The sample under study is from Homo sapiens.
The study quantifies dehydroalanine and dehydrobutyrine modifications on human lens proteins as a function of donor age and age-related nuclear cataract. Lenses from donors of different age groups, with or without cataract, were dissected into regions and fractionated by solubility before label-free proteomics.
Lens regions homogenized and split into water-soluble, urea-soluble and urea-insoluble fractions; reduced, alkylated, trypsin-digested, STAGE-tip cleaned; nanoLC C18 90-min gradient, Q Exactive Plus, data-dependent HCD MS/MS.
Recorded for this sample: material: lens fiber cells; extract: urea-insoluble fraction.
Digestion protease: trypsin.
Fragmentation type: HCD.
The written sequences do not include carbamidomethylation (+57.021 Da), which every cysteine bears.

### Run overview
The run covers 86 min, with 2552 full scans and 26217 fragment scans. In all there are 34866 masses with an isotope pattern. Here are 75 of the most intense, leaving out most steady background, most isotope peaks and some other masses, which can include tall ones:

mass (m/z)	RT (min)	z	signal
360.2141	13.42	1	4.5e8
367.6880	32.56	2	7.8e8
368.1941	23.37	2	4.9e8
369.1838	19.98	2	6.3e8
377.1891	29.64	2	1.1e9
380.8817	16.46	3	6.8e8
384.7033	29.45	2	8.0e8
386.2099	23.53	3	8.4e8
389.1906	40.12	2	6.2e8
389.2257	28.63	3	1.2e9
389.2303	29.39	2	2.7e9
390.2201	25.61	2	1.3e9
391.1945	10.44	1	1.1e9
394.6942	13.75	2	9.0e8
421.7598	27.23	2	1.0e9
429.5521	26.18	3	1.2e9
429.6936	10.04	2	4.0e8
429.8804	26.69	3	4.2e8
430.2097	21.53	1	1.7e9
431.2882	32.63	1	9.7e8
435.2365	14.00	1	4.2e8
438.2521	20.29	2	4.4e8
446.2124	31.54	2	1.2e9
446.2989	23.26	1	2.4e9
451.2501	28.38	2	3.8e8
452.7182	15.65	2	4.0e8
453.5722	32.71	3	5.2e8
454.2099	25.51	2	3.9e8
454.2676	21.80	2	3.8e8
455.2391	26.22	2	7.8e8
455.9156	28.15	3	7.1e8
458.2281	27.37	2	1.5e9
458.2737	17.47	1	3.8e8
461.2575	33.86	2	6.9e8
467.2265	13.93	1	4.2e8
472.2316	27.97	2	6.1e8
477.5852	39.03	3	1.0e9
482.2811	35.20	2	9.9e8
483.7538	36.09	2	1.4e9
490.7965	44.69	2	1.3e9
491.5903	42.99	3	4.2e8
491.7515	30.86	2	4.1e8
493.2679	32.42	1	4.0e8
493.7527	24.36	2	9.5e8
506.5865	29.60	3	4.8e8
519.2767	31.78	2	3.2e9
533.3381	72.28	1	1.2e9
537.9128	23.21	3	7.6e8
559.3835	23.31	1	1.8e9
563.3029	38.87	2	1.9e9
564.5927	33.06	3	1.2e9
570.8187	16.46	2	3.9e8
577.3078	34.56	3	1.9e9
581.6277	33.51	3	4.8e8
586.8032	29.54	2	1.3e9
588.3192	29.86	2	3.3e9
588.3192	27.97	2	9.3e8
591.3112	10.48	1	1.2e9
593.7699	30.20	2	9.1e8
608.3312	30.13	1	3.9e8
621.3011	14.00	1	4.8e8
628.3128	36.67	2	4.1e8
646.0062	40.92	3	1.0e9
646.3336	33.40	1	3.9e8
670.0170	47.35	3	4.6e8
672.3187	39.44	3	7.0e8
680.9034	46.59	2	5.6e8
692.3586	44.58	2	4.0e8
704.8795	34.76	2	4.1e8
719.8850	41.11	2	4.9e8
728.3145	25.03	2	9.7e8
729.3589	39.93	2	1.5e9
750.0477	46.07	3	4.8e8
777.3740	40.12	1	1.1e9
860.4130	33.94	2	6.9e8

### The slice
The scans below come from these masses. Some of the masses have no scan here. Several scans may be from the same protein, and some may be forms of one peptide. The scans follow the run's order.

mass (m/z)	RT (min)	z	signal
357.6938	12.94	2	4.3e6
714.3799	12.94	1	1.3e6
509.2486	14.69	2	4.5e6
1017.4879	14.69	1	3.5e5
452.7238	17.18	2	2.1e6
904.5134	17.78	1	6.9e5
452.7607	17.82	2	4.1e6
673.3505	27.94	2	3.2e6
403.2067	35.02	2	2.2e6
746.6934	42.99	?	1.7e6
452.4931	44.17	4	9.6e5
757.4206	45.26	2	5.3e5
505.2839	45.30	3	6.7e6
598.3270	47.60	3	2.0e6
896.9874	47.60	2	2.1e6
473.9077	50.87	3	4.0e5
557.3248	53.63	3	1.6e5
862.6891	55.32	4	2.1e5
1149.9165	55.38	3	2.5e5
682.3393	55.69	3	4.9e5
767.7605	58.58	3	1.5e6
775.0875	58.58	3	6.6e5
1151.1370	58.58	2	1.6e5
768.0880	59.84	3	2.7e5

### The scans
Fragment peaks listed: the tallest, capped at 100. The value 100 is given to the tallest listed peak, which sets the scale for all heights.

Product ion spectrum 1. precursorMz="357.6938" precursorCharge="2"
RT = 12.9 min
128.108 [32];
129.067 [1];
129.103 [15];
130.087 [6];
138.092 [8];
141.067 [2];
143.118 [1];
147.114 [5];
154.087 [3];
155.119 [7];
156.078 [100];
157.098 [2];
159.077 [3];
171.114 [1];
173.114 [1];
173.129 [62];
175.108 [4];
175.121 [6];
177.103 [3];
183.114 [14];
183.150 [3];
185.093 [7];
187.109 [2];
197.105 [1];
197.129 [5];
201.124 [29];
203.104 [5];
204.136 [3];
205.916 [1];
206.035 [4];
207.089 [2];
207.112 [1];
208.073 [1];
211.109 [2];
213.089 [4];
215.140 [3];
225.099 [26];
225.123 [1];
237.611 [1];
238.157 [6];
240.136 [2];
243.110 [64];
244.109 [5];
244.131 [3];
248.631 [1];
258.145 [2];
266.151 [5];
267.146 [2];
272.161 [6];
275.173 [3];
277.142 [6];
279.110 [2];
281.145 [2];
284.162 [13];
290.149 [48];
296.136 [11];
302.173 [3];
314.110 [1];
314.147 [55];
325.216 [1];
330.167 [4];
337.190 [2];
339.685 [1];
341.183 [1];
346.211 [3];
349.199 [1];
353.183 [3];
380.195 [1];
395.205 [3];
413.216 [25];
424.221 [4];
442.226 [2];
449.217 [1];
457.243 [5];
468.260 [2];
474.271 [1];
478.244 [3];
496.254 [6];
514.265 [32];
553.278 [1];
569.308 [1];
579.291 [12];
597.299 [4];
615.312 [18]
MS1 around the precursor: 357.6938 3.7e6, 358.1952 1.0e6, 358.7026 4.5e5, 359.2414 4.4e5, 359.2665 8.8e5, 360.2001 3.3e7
Assignments: internal AS-18 (141.067) | internal VA-28 (143.118) | y1 (156.078) | internal AS (159.077) | internal VA (171.114) | a2 (173.129) | internal TT-28 (175.108) | b2-18 (183.114) | internal TT-18 (185.093) | b2 (201.124) | internal TT (203.104) | y4(2+) (207.112) | y2-18 (225.099) | internal VAS-18 (240.136) | y2 (243.110) | y5-18(2+) (248.631) | internal VAS (258.145) | internal TVA (272.161) | b3-18 (284.162) | y3-18 (296.136) | b3 (302.173) | y3 (314.147) | y4-18 (395.205) | y4 (413.216) | y5-18 (496.254) | y5 (514.265) | y6-18 (597.299) | y6 (615.312)
Putative IDs:
- VTTVASH (confidence 99%)
From: Clusterin (CLU, P10909)

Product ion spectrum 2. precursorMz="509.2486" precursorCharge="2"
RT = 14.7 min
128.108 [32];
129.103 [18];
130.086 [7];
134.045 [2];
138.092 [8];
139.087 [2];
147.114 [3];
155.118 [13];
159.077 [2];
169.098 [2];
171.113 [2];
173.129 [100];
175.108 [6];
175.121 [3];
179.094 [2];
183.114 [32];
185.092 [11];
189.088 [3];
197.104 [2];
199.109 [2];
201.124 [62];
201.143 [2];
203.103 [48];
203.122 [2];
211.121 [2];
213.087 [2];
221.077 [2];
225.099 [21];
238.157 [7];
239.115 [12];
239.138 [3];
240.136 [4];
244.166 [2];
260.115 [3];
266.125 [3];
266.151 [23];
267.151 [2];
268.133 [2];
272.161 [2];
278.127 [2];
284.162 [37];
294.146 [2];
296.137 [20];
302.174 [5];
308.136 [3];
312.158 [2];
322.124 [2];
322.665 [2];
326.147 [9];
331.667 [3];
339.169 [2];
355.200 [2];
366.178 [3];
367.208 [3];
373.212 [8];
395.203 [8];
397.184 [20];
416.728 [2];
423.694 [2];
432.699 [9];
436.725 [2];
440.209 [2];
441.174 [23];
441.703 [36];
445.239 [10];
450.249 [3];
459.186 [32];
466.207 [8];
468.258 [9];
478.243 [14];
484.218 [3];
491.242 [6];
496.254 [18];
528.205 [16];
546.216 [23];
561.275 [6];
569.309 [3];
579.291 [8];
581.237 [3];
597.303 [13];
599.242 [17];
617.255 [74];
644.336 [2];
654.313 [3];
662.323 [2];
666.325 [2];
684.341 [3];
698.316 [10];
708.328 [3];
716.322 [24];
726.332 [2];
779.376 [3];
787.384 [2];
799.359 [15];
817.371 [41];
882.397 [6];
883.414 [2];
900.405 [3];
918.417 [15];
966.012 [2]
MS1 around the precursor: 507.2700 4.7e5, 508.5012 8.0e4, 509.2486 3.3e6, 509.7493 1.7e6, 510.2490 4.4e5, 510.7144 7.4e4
Compared with scan 1, the neutral mass is about 303.11 Da heavier. Recurring here: that scan's b2 and b3. Moved by the same mass: scan 1's y1 to 459.186 (y4 here), y2 to 546.216 (y5 here), y3 to 617.255 (y6 here), y4 to 716.322 (y7 here), y5 to 817.371 (y8 here).
Assignments: y1 (134.045) | internal AS (159.077) | internal VA (171.113) | a2 (173.129) | internal TT-28 (175.108) | b2-18 (183.114) | internal TT-18 (185.092) | internal TS (189.088) | internal SH-28 (197.104) | b2 (201.124) | internal TT (203.103) | internal HT-28 (211.121) | y2 (221.077) | internal SH (225.099) | internal HT (239.115) | internal TVA (272.161) | internal ASH-18 (278.127) | b3-18 (284.162) | internal ASH (296.137) | b3 (302.174) | internal SHT-18 (308.136) | y3 (322.124) | internal SHT (326.147) | internal TTVA (373.212) | internal VASH (395.203) | internal ASHT (397.184) | y4-18 (441.174) | y4 (459.186) | y5-18 (528.205) | y5 (546.216) | y6-18 (599.242) | y6 (617.255) | y7-18 (698.316) | y7 (716.322) | y8-18 (799.359) | y8 (817.371) | y9-18 (900.405) | y9 (918.417)
Putative IDs:
- VTTVASHTSD (confidence 99%)
From: Clusterin (CLU, P10909)

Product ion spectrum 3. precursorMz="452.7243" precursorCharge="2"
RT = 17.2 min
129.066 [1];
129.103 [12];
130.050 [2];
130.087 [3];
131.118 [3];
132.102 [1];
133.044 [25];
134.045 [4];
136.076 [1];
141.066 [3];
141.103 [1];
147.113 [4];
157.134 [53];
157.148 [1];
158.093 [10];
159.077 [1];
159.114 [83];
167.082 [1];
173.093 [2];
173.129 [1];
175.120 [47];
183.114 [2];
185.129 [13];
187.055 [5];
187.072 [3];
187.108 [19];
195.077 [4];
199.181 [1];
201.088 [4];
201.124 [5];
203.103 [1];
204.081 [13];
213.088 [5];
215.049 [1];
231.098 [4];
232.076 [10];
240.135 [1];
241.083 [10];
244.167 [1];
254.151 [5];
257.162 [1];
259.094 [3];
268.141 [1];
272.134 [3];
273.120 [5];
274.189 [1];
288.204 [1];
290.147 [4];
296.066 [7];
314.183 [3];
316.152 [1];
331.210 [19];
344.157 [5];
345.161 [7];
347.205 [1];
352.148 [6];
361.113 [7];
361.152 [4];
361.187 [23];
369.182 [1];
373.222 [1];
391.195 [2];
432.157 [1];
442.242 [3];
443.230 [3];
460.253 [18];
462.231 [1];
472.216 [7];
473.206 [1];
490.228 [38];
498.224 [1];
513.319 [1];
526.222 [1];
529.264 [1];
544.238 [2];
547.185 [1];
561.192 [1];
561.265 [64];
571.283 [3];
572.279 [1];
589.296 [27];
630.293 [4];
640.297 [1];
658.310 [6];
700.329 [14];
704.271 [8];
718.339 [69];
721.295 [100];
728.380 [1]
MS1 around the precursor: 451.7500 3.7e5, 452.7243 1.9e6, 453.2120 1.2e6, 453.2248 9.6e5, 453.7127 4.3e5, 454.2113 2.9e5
Assignments: y1-17 (158.093) | a2 (159.114) | y1 (175.120) | b2 (187.108) | y2-17 (257.162) | y2 (274.189) | y3-17 (314.183) | b3 (316.152) | y3 (331.210) | y4-18 (442.242) | y4-17 (443.230) | y4 (460.253) | y5-18 (571.283) | y5 (589.296) | y6-18 (700.329) | y6 (718.339)
Putative IDs:
- SVEEEGVR (confidence 99%)
From: Cystatin-C (CST3, P01034)

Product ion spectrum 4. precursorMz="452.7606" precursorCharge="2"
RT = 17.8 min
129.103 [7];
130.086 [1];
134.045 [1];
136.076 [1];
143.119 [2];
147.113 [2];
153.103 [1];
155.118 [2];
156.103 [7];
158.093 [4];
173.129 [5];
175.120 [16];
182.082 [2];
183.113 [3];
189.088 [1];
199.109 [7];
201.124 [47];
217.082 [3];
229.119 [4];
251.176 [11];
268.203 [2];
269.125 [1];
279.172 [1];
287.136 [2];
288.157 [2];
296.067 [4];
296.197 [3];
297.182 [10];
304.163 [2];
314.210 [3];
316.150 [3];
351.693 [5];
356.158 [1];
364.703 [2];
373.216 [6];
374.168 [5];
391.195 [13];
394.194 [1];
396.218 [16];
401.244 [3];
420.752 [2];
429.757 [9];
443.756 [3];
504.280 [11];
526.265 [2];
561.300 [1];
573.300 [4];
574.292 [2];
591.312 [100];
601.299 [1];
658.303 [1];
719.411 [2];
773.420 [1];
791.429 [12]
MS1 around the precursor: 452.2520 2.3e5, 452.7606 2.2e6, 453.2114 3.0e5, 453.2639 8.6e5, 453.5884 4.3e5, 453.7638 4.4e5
Assignments: y1-17 (158.093) | a2 (173.129) | y1 (175.120) | b2-18 (183.113) | internal SQ(+0.98)-28 (189.088) | b2 (201.124) | internal SQ(+0.98) (217.082) | y2-17 (287.136) | internal SLS (288.157) | b3-18 (296.197) | y2 (304.163) | b3 (314.210) | y3-17 (374.168) | y3 (391.195) | y7(2+) (396.218) | b4 (401.244) | prec-18(2+) (443.756) | y4 (504.280) | y5-18 (573.300) | y5 (591.312) | y7-18 (773.420) | y7 (791.429)
Putative IDs:
- LSLSLSQ(+0.98)R (confidence 99%)
From: Striated muscle preferentially expressed protein kinase (SPEG, Q15772)

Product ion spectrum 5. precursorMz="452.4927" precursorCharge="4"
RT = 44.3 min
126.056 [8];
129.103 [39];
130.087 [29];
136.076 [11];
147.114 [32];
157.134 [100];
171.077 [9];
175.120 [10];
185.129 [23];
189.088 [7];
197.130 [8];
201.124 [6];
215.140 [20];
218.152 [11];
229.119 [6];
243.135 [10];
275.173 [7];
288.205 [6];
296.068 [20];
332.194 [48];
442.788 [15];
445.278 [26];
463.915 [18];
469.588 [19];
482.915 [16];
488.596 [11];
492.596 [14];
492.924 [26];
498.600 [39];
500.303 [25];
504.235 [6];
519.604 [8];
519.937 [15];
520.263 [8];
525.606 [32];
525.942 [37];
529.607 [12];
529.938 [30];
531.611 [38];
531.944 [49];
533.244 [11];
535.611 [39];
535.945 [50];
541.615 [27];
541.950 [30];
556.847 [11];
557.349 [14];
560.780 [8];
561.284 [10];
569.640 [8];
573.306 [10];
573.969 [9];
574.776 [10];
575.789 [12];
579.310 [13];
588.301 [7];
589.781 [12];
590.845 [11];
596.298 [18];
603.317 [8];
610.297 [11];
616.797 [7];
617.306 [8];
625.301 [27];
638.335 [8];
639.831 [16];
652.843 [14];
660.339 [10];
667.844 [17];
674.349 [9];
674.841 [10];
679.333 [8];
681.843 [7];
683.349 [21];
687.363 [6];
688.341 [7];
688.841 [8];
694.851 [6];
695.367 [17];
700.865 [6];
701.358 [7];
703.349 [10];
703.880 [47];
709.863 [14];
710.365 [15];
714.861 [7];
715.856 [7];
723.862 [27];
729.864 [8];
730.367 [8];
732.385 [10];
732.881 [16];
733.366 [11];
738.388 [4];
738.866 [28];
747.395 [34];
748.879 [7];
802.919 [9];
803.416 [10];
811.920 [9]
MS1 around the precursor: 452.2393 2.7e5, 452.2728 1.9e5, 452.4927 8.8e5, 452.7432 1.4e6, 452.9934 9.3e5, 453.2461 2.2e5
Assignments: y1-18 (129.103) | y1-17 (130.087) | y1 (147.114) | a2 (157.134) | b2 (185.129) | y2-17 (201.124) | y2 (218.152) | y3 (275.173) | y4 (332.194) | y5 (445.278) | y13(3+) (469.588) | y14(3+) (498.600) | b9(2+) (533.244) | y15(3+) (541.615) | y15(3+) iso1 (541.950) | y16(3+) (579.310) | b10(2+) (589.781) | b11(2+) (625.301) | b12(2+) (681.843) | y13-17(2+) (695.367) | y13(2+) (703.880) | b13(2+) (738.388) | y14(2+) (747.395) | y15-18(2+) (802.919) | y15-18(2+) iso1 (803.416) | y15(2+) (811.920)
Putative IDs:
- ALESPERPFLAILGGAK and a calcium ion in place of two protons (+37.947 Da), position not fixed by the fragments (confidence 90%)
From: Phosphoglycerate kinase 1 (PGK1, P00558)

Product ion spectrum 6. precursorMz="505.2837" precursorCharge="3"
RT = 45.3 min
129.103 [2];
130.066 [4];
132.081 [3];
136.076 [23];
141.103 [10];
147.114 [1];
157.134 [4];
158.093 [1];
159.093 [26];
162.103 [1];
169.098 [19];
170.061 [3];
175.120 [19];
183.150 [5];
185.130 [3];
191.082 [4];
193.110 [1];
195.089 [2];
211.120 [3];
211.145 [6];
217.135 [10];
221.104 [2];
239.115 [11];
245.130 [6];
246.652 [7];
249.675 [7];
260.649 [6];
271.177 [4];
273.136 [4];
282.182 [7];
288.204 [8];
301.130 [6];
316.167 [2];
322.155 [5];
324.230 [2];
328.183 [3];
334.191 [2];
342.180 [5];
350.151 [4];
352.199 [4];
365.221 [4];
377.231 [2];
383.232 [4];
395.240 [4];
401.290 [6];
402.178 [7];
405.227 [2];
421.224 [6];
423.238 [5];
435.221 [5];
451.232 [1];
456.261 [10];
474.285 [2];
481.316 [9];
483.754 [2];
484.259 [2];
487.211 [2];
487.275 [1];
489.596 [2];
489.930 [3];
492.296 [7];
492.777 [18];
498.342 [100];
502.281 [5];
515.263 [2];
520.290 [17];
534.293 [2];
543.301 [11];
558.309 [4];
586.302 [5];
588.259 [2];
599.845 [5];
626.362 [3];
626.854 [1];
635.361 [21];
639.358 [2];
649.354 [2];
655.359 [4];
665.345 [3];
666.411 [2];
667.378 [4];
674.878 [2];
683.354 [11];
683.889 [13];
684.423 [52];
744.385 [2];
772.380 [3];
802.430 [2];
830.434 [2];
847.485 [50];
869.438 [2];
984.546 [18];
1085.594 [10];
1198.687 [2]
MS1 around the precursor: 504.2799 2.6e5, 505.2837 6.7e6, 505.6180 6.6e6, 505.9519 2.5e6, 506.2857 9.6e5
Assignments: immonium Y (136.076) | internal PA-28 (141.103) | internal AL-28 (157.134) | y1-17 (158.093) | immonium W (159.093) | internal PA (169.098) | y1 (175.120) | internal PL-28 (183.150) | internal AL (185.130) | internal TH-28 (211.120) | internal PL (211.145) | a2 (217.135) | internal TH-18 (221.104) | internal TH (239.115) | b2 (245.130) | y4(2+) (249.675) | y2-17 (271.177) | internal HY-28 (273.136) | internal PAL (282.182) | y2 (288.204) | internal HY (301.130) | b3 (316.167) | internal YW-28 (322.155) | internal PLI (324.230) | internal LTH-18 (334.191) | internal YW (350.151) | internal LTH (352.199) | internal PALT (383.232) | y3 (401.290) | internal THY (402.178) | internal ALTH (423.238) | y11(3+) (456.261) | y4-17 (481.316) | y7-17(2+) (484.259) | internal HYW (487.211) | y7(2+) (492.777) | y4 (498.342) | internal LTHY (515.263) | internal PALTH (520.290) | y8-18(2+) (534.293) | y8(2+) (543.301) | internal THYW (588.259) | y9(2+) (599.845) | y10-18(2+) (626.362) | y10-17(2+) (626.854) | y10(2+) (635.361) | b6-18 (649.354) | y11-18(2+) (674.878) | internal PALTHY (683.354) | y11(2+) (683.889) | y5 (684.423) | y6 (847.485) | y7 (984.546) | y8 (1085.594) | y9 (1198.687)
Putative IDs:
- FPALTHYWPLIR (confidence 99%)
From: Mineralization regulator ANKH (ANKH, Q9HCJ1)

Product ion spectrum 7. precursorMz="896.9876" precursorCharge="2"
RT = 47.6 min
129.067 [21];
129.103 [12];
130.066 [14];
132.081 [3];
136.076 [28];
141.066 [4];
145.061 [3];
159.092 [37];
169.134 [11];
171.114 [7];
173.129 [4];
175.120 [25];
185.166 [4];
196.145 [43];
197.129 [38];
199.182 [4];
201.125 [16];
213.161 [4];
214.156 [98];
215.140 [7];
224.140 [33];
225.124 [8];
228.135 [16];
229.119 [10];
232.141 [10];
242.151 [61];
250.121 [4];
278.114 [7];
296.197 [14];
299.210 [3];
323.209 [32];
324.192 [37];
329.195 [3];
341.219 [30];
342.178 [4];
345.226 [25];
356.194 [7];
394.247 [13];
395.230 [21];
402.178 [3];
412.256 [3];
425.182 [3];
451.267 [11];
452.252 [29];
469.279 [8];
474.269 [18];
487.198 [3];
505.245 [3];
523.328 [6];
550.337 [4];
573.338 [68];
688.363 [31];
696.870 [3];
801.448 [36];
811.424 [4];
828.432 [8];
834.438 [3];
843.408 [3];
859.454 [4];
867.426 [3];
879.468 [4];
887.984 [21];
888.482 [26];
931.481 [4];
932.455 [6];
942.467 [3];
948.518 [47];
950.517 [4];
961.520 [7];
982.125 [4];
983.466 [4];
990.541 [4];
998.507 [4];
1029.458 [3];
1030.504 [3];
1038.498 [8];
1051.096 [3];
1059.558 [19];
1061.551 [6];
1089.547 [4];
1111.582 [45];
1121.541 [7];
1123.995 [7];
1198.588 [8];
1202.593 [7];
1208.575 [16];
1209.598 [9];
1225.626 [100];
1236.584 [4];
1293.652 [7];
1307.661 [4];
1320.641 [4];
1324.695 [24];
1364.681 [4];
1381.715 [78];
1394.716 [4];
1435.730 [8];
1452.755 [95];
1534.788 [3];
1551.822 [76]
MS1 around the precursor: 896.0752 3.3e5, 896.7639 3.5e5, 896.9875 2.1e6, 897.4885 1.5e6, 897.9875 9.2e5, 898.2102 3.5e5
Assignments: internal AG (129.067) | immonium Y (136.076) | internal VA (171.114) | y1 (175.120) | internal IV-28 (185.166) | internal LD-28 (201.125) | internal IV (213.161) | a2 (214.156) | b2-18 (224.140) | b2-17 (225.124) | internal VAG (228.135) | internal LD (229.119) | y2 (232.141) | b2 (242.151) | internal NY-28 (250.121) | internal NY (278.114) | b3-18 (323.209) | b3-17 (324.192) | b3 (341.219) | internal AGVN (342.178) | y3 (345.226) | b4-18 (394.247) | b4-17 (395.230) | b4 (412.256) | internal NYF (425.182) | b5-18 (451.267) | b5-17 (452.252) | b5 (469.279) | y4 (474.269) | b6-18 (550.337) | y5 (573.338) | y6 (688.363) | y7 (801.448) | b8-17 (828.432) | prec-18(2+) (887.984) | prec-17(2+) (888.482) | y8 (948.518) | y9 (1111.582) | y10 (1225.626) | y11-17 (1307.661) | y11 (1324.695) | y12-17 (1364.681) | y12 (1381.715) | y13-17 (1435.730) | y13 (1452.755) | y14-17 (1534.788) | y14 (1551.822)
Putative IDs:
- QIVAGVNYFLDVELGR (confidence 99%)
From: Cystatin-C (CST3, P01034)

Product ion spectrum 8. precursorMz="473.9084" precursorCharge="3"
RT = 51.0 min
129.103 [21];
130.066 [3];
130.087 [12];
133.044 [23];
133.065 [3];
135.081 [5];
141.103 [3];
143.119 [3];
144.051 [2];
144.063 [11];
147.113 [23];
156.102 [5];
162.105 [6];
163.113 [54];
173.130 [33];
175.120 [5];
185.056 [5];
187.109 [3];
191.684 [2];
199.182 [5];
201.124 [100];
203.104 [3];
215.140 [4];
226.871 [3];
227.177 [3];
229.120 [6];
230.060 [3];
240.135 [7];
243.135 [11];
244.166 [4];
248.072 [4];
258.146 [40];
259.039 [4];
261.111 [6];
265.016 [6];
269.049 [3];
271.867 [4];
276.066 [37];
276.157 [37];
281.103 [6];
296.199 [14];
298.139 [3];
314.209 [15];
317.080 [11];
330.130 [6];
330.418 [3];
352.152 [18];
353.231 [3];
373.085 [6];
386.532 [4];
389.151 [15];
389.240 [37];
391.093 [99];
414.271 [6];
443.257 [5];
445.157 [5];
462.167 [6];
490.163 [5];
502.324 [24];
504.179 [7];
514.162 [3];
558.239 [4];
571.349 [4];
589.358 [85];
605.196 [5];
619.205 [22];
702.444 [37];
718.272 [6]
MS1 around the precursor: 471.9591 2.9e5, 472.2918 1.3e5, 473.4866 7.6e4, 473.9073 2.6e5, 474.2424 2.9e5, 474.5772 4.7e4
Assignments: y1-18 (129.103) | y2-17(2+) (130.066) | y1-17 (130.087) | immonium C(cam) (133.044) | y1 (147.113) | internal LL-28 (199.182) | a2 (201.124) | internal LE-28 (215.140) | internal LL (227.177) | b2 (229.120) | internal LE (243.135) | internal CN(+0.98)-28 (248.072) | y2-18 (258.146) | internal CN(+0.98) (276.066) | y2 (276.157) | internal LSL-18 (296.199) | internal LSL (314.209) | internal N(+0.98)DV (330.130) | b3 (389.151) | y3 (389.240) | internal CN(+0.98)D (391.093) | internal CN(+0.98)DV (490.163) | y4 (502.324) | b4 (504.179) | y5-18 (571.349) | y5 (589.358) | b5 (619.205) | y6 (702.444) | b6 (718.272)
Putative IDs:
- DICN(+0.98)DVLSLLEK (confidence 99%)
From: 14-3-3 protein zeta/delta (YWHAZ, P63104)

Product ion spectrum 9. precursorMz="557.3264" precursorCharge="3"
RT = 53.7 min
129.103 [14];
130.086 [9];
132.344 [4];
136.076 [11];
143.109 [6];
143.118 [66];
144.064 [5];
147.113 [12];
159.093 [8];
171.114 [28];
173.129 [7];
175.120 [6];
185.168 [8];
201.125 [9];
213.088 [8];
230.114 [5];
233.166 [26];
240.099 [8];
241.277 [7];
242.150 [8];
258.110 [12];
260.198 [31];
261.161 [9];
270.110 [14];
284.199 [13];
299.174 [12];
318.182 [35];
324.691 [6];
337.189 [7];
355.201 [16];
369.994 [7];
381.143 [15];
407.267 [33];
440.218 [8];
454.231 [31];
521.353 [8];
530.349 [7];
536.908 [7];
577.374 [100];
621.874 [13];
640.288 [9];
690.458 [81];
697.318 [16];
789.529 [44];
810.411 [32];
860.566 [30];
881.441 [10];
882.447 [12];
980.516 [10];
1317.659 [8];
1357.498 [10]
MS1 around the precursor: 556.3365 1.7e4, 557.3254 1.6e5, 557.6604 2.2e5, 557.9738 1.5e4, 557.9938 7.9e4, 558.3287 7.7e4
Assignments: y1-18 (129.103) | y1-17 (130.086) | a2 (143.118) | y1 (147.113) | b2 (171.114) | internal PD (213.088) | internal QQ(+0.98)-28 (230.114) | internal IF-28 (233.166) | internal GLA (242.150) | internal QQ(+0.98) (258.110) | y2 (260.198) | internal IF (261.161) | internal PDG (270.110) | internal LAV (284.199) | b3 (299.174) | internal GIF (318.182) | y3 (407.267) | internal VQQ(+0.98)P (454.231) | y5 (577.374) | y12(2+) (621.874) | y6 (690.458) | b7 (697.318) | y7 (789.529) | b8 (810.411) | y8 (860.566) | b9 (881.441) | b10 (980.516)
Putative IDs:
- AVQQ(+0.98)PDGLAVLGIFLK (confidence 90%)
- AVQ(+0.98)QPDGLAVLGIFLK (confidence 5%)
Same sequence; the site is what is uncertain.
From: Carbonic anhydrase 2 (CA2, P00918)

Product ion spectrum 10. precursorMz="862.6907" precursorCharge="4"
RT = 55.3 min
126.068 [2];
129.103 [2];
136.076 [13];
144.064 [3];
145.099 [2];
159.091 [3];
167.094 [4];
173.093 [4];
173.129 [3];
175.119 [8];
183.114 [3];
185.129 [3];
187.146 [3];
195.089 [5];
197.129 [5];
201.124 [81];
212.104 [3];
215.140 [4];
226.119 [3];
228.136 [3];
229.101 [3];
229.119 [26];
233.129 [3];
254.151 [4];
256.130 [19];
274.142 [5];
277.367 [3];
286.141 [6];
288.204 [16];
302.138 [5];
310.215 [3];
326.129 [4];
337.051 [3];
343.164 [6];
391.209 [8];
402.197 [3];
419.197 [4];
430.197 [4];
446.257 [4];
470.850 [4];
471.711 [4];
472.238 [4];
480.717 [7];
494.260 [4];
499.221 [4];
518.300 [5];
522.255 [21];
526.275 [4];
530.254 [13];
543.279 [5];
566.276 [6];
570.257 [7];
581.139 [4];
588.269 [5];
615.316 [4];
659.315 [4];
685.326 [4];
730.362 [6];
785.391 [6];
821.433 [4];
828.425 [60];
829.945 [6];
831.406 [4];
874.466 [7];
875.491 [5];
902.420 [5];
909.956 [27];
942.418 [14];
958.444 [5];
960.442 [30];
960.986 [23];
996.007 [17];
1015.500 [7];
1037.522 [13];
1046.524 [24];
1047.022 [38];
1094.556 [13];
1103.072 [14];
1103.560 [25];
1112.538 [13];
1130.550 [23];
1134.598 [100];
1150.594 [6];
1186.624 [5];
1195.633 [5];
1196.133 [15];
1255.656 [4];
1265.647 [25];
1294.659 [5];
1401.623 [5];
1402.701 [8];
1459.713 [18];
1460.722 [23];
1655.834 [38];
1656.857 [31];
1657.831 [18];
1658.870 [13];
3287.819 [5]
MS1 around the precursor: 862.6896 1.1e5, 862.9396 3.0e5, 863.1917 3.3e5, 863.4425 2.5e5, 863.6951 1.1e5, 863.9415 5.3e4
Assignments: immonium Y (136.076) | internal AT-28 (145.099) | immonium W (159.091) | internal GH-28 (167.094) | internal AT (173.093) | y1 (175.119) | internal AI (185.129) | internal LT-28 (187.146) | internal GH (195.089) | internal PV (197.129) | a2 (201.124) | internal LT (215.140) | internal LGG (228.136) | internal MP (229.101) | b2 (229.119) | internal PVG (254.151) | internal TAT-18 (256.130) | internal TAT (274.142) | b3 (286.141) | y2 (288.204) | internal ATE (302.138) | internal GHM (326.129) | b4 (343.164) | internal PVGH (391.209) | a5 (402.197) | b5 (430.197) | b6-18 (499.221) | y4 (518.300) | internal PVGHM (522.255) | b7-18 (570.257) | b7 (588.269) | y12(2+) (730.362) | y14(2+) (828.425) | y7 (874.466) | y15(2+) (909.956) | b11-18 (942.418) | b11 (960.442) | y17(2+) (996.007) | y8 (1037.522) | y18(2+) (1046.524) | y18(2+) iso1 (1047.022) | y19-17(2+) (1094.556) | y19(2+) (1103.072) | b13-18 (1112.538) | b13 (1130.550) | y9 (1134.598) | y20-18(2+) (1150.594) | y21-17(2+) (1186.624) | y10 (1265.647) | y11 (1402.701) | y12 (1459.713) | y12 iso1 (1460.722) | y14 (1655.834) | y32-18(2+) (1657.831)
Putative IDs:
- DLGGSSAATEAVAILTATYPVGHMPYGWLTEIR (confidence 99%)
From: Mineralization regulator ANKH (ANKH, Q9HCJ1)

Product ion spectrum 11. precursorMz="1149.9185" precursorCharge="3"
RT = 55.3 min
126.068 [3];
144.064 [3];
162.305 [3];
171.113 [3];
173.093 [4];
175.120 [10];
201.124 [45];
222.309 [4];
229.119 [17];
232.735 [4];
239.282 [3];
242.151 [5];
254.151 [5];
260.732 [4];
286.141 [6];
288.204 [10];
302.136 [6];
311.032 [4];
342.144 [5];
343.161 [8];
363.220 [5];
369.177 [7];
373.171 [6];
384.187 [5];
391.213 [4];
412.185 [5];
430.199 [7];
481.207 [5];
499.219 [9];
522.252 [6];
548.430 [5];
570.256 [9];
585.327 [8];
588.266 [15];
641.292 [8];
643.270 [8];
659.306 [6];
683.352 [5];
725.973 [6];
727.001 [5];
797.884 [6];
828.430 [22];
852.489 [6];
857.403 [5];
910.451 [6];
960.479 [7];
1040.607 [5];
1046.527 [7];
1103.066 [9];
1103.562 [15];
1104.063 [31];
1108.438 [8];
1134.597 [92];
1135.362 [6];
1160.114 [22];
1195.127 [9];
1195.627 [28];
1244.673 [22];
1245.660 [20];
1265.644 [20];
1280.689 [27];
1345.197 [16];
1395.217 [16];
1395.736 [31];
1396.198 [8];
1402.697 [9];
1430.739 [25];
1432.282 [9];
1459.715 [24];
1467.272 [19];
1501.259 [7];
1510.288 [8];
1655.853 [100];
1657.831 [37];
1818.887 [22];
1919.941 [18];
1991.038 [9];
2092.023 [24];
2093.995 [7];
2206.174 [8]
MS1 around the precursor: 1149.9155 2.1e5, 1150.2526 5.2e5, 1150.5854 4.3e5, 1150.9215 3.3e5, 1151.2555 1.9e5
Same neutral mass as scan 10, in a different charge state and at about the same time. The peaks in common include that scan's y9, y10, y11, y12, y14, y14(2+), y18(2+) and y19(2+).
Assignments: internal LG (171.113) | internal AT (173.093) | y1 (175.120) | a2 (201.124) | b2 (229.119) | internal AVA (242.151) | internal PVG (254.151) | b3 (286.141) | y2 (288.204) | internal ATE (302.136) | b4 (343.161) | internal AATE (373.171) | internal PVGH (391.213) | b5-18 (412.185) | b5 (430.199) | b6-18 (499.219) | internal PVGHM (522.252) | b7-18 (570.256) | b7 (588.266) | b8-18 (641.292) | b8 (659.306) | y14(2+) (828.430) | y16(2+) (960.479) | y18(2+) (1046.527) | y19(2+) (1103.066) | y19(2+) iso1 (1103.562) | y19(2+) iso2 (1104.063) | y9 (1134.597) | y21(2+) (1195.127) | y22(2+) (1244.673) | y10 (1265.644) | y25(2+) (1395.217) | y11 (1402.697) | y26(2+) (1430.739) | y12 (1459.715) | y28-17(2+) (1501.259) | y14 (1655.853) | y32-18(2+) (1657.831) | y15 (1818.887) | y16 (1919.941) | y18 (2092.023)
Putative IDs:
- DLGGSSAATEAVAILTATYPVGHMPYGWLTEIR (confidence 99%)
From: Mineralization regulator ANKH (ANKH, Q9HCJ1)

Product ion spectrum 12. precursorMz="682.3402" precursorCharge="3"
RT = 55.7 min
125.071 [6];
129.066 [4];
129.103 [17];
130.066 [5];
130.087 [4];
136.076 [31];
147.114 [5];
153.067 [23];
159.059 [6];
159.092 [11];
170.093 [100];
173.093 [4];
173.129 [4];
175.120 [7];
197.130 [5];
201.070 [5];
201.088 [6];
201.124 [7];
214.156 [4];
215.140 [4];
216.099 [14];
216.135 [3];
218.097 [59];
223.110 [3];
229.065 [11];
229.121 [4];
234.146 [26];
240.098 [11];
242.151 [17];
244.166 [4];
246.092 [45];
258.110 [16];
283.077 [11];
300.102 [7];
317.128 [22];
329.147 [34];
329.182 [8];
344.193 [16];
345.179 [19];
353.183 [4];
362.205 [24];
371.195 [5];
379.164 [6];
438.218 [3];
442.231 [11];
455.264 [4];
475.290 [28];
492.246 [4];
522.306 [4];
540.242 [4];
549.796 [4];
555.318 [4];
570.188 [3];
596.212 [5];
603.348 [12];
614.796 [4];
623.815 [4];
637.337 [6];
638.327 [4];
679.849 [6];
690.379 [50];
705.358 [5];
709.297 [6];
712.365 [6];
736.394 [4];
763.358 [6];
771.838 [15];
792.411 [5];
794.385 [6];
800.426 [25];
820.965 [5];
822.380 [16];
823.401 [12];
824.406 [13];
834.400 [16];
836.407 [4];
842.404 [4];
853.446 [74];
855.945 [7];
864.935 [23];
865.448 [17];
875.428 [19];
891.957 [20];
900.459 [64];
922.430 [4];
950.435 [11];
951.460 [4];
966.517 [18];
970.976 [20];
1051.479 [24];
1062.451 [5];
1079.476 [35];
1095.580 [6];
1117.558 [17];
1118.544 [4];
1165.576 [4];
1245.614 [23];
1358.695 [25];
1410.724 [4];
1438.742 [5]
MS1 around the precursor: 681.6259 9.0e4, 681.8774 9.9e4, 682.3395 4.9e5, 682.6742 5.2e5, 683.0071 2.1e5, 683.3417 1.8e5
Assignments: y1-18 (129.103) | y1-17 (130.087) | immonium Y (136.076) | y1 (147.114) | y3-17(2+) (173.093) | internal AE (201.088) | internal QI-28 (214.156) | internal SQ (216.099) | y2-18 (216.135) | a2 (218.097) | b2-17 (229.065) | y2 (234.146) | internal EQ-18 (240.098) | internal QI (242.151) | b2 (246.092) | internal EQ (258.110) | b3-17 (300.102) | b3 (317.128) | internal AEQ (329.147) | internal SQI (329.182) | y3-18 (344.193) | y3-17 (345.179) | internal EQI-18 (353.183) | y3 (362.205) | internal EQI (371.195) | internal YSQ (379.164) | internal AEQI (442.231) | y4 (475.290) | internal IYSQ (492.246) | y5 (603.348) | y10-17(2+) (614.796) | y11(2+) (679.849) | y6 (690.379) | y12(2+) (736.394) | y13(2+) (800.426) | y7-17 (836.407) | y7 (853.446) | y14-18(2+) (855.945) | y14(2+) (864.935) | y15-17(2+) (891.957) | y15(2+) (900.459) | y8 (966.517) | b9-17 (1062.451) | b9 (1079.476) | y9 (1117.558) | y10 (1245.614) | y11 (1358.695)
Putative IDs:
- NMAEQIIQEIYSQIQSK plus a sodium ion in place of a proton (+21.982 Da), site not determined (confidence 90%)
From: Transketolase (TKT, P29401)

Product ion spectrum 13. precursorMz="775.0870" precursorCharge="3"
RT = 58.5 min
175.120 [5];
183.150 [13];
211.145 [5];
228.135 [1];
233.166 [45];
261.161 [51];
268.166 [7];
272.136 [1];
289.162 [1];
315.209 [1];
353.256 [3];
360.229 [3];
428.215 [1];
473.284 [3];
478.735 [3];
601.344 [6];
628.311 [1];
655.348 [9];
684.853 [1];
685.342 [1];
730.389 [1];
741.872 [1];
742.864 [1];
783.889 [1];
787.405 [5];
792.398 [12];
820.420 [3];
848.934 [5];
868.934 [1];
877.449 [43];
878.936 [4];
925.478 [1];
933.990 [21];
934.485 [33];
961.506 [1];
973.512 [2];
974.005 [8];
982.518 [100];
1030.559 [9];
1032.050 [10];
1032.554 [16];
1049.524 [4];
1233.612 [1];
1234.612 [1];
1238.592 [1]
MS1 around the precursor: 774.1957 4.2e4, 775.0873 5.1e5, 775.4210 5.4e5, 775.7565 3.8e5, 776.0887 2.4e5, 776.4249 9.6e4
Assignments: y1 (175.120) | internal PL-28 (183.150) | internal PL (211.145) | internal NI (228.135) | a2 (233.166) | b2 (261.161) | internal PLG (268.166) | y2-17 (272.136) | y2 (289.162) | b3 (360.229) | y4 (473.284) | y5 (601.344) | y11(2+) (628.311) | y18(3+) (655.348) | y12(2+) (684.853) | y6 (730.389) | y13(2+) (741.872) | y14-17(2+) (783.889) | y7 (787.405) | y14(2+) (792.398) | y15(2+) (848.934) | y16-17(2+) (868.934) | y16(2+) (877.449) | y17-17(2+) (925.478) | y17(2+) (933.990) | y8 (934.485) | y18-18(2+) (973.512) | y18-17(2+) (974.005) | y18(2+) (982.518) | y19(2+) (1032.050) | y19(2+) iso1 (1032.554) | y11-17 (1238.592)
Putative IDs:
- FLVPLGITNIAIDFGEQALNR + a sodium ion in place of a proton (+21.982 Da) (site open) (confidence 90%)
From: Mineralization regulator ANKH (ANKH, Q9HCJ1)

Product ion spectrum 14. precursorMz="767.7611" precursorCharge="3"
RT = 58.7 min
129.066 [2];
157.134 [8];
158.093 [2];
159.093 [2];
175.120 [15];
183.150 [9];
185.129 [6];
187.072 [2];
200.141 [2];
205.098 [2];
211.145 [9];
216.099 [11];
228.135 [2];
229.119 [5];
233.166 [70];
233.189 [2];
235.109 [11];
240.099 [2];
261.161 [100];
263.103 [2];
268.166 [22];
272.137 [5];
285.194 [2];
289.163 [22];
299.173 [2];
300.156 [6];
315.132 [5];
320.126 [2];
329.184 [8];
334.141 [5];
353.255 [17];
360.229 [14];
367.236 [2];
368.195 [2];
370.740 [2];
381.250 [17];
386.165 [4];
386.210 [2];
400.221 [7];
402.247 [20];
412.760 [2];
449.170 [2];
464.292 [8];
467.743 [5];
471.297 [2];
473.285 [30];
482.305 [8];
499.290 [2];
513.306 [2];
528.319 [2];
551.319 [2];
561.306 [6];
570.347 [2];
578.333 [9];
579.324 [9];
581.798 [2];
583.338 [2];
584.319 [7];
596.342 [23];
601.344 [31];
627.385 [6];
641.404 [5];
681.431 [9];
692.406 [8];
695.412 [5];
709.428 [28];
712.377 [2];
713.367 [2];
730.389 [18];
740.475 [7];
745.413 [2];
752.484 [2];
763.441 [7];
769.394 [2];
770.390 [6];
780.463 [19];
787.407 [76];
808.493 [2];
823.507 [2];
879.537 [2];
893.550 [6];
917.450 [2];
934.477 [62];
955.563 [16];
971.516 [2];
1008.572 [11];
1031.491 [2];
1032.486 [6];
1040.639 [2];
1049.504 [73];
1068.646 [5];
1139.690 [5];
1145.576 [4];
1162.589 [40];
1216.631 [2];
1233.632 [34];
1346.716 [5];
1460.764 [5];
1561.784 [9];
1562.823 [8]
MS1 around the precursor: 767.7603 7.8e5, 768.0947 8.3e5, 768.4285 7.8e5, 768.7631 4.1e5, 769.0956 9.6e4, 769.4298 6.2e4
Relative to scan 13, this peptide measures about 21.98 Da lighter. Recurring here: that scan's b3, y1, y2, y4, y5, y6, y7 and y8.
Assignments: internal IA-28 (157.134) | y1-17 (158.093) | y1 (175.120) | internal PL-28 (183.150) | internal IA (185.129) | internal GE (187.072) | internal NI-28 (200.141) | internal FG (205.098) | internal PL (211.145) | internal TN (216.099) | internal NI (228.135) | internal ID (229.119) | a2 (233.166) | internal DF-28 (235.109) | b2 (261.161) | internal DF (263.103) | internal PLG (268.166) | y2-17 (272.137) | y2 (289.163) | internal NIA (299.173) | internal AID (300.156) | internal GEQ (315.132) | internal DFG (320.126) | internal ITN (329.184) | internal FGE (334.141) | b3 (360.229) | internal VPLG (367.236) | internal PLGI (381.250) | internal TNIA (400.221) | y3 (402.247) | internal DFGE (449.170) | y8(2+) (467.743) | y4 (473.285) | y10(2+) (581.798) | y5-17 (584.319) | internal PLGITN (596.342) | y5 (601.344) | b6 (627.385) | y6-18 (712.377) | y6-17 (713.367) | y6 (730.389) | b7 (740.475) | y7-18 (769.394) | y7 (787.407) | b8-18 (823.507) | y8-17 (917.450) | y8 (934.477) | b9 (955.563) | y9-18 (1031.491) | y9-17 (1032.486) | y9 (1049.504) | b10 (1068.646) | b11 (1139.690) | y10 (1162.589) | y11 (1233.632) | y12 (1346.716) | y13 (1460.764)
Putative IDs:
- FLVPLGITNIAIDFGEQALNR (confidence 99%)
From: Mineralization regulator ANKH (ANKH, Q9HCJ1)

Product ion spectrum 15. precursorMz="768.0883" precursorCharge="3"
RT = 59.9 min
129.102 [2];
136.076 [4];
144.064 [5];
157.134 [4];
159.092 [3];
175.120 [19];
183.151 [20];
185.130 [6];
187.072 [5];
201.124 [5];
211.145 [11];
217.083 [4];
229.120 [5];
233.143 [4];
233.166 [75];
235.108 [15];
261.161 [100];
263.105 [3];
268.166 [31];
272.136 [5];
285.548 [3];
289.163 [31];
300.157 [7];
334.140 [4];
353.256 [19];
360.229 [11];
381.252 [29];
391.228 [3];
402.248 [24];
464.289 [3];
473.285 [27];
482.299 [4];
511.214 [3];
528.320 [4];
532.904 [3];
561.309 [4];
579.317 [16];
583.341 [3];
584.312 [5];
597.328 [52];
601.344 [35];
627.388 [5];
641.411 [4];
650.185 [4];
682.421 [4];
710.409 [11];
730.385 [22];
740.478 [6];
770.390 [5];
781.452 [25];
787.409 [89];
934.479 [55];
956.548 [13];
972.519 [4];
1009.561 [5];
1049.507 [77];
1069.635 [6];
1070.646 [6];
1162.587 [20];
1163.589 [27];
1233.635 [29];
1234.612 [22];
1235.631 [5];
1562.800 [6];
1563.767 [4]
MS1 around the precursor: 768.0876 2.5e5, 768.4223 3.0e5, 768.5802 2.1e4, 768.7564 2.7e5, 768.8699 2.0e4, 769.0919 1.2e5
Against scan 14, the neutral mass is about 0.98 Da heavier. Shared peaks include that scan's y4, y5, y6, y7, y8, y9, y10 and y11. Moved by the same mass: that scan's b9 to 956.548, b10 to 1069.635.
Assignments: internal IA-28 (157.134) | y1 (175.120) | internal PL-28 (183.151) | internal IA (185.130) | internal GE (187.072) | internal N(+0.98)I-28 (201.124) | internal PL (211.145) | internal TN(+0.98) (217.083) | internal N(+0.98)I (229.120) | a2 (233.166) | internal DF-28 (235.108) | b2 (261.161) | internal DF (263.105) | internal PLG (268.166) | y2-17 (272.136) | y2 (289.163) | internal N(+0.98)IA (300.157) | internal FGE (334.140) | b3 (360.229) | internal PLGI (381.252) | y3 (402.248) | y4 (473.285) | internal PLGIT (482.299) | y5-17 (584.312) | internal PLGITN(+0.98) (597.328) | y5 (601.344) | b6 (627.388) | y6 (730.385) | b7 (740.478) | y7-17 (770.390) | y7 (787.409) | y8 (934.479) | b9 (956.548) | y9 (1049.507) | b10 (1069.635) | b10 iso1 (1070.646) | y10 (1162.587) | y10 iso1 (1163.589) | y11 (1233.635) | y14 (1562.800)
Putative IDs:
- FLVPLGITN(+0.98)IAIDFGEQALNR (confidence 98%)
From: Mineralization regulator ANKH (ANKH, Q9HCJ1)

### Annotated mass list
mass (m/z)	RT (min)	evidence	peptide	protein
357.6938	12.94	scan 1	VTTVASH	CLU
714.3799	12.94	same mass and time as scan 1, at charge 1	VTTVASH	CLU
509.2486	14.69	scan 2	VTTVASHTSD	CLU
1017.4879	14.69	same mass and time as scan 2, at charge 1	VTTVASHTSD	CLU
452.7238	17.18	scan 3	SVEEEGVR	CST3
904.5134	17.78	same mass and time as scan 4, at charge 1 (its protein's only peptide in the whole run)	LSLSLSQ(+0.98)R	SPEG (rests on one peptide)
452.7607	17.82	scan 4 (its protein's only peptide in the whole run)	LSLSLSQ(+0.98)R	SPEG (rests on one peptide)
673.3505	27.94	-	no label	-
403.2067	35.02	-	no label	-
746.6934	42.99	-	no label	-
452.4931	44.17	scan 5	ALESPERPFLAILGGAK and a calcium ion in place of two protons (+37.947 Da), position not fixed by the fragments	PGK1
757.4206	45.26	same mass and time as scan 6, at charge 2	FPALTHYWPLIR	ANKH
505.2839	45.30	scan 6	FPALTHYWPLIR	ANKH
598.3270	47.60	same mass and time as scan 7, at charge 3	QIVAGVNYFLDVELGR	CST3
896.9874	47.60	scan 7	QIVAGVNYFLDVELGR	CST3
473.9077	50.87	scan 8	DICN(+0.98)DVLSLLEK	YWHAZ
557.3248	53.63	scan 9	AVQQ(+0.98)PDGLAVLGIFLK (site uncertain)	CA2
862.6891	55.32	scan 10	DLGGSSAATEAVAILTATYPVGHMPYGWLTEIR	ANKH
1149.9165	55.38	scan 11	DLGGSSAATEAVAILTATYPVGHMPYGWLTEIR	ANKH
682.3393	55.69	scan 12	NMAEQIIQEIYSQIQSK, carrying a sodium ion in place of a proton (+21.982 Da) at an undetermined site	TKT
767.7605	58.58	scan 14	FLVPLGITNIAIDFGEQALNR	ANKH
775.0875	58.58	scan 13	FLVPLGITNIAIDFGEQALNR, carrying a sodium ion in place of a proton (+21.982 Da) at an undetermined site	ANKH
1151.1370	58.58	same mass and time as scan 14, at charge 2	FLVPLGITNIAIDFGEQALNR	ANKH
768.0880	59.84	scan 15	FLVPLGITN(+0.98)IAIDFGEQALNR	ANKH

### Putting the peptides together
- Scans 1 and 2: 2 peptides of Clusterin (CLU, P10909). These scans cover residues 386-395 of its 449 residues.
- Scans 3 and 7: 2 peptides of Cystatin-C (CST3, P01034). These scans cover residues 43-50 and 81-96 of its 146 residues.
- Scans 6, 10, 11, 13, 14 and 15: 3 peptides of Mineralization regulator ANKH (ANKH, Q9HCJ1). These scans cover residues 4-36 and 265-297 of its 492 residues.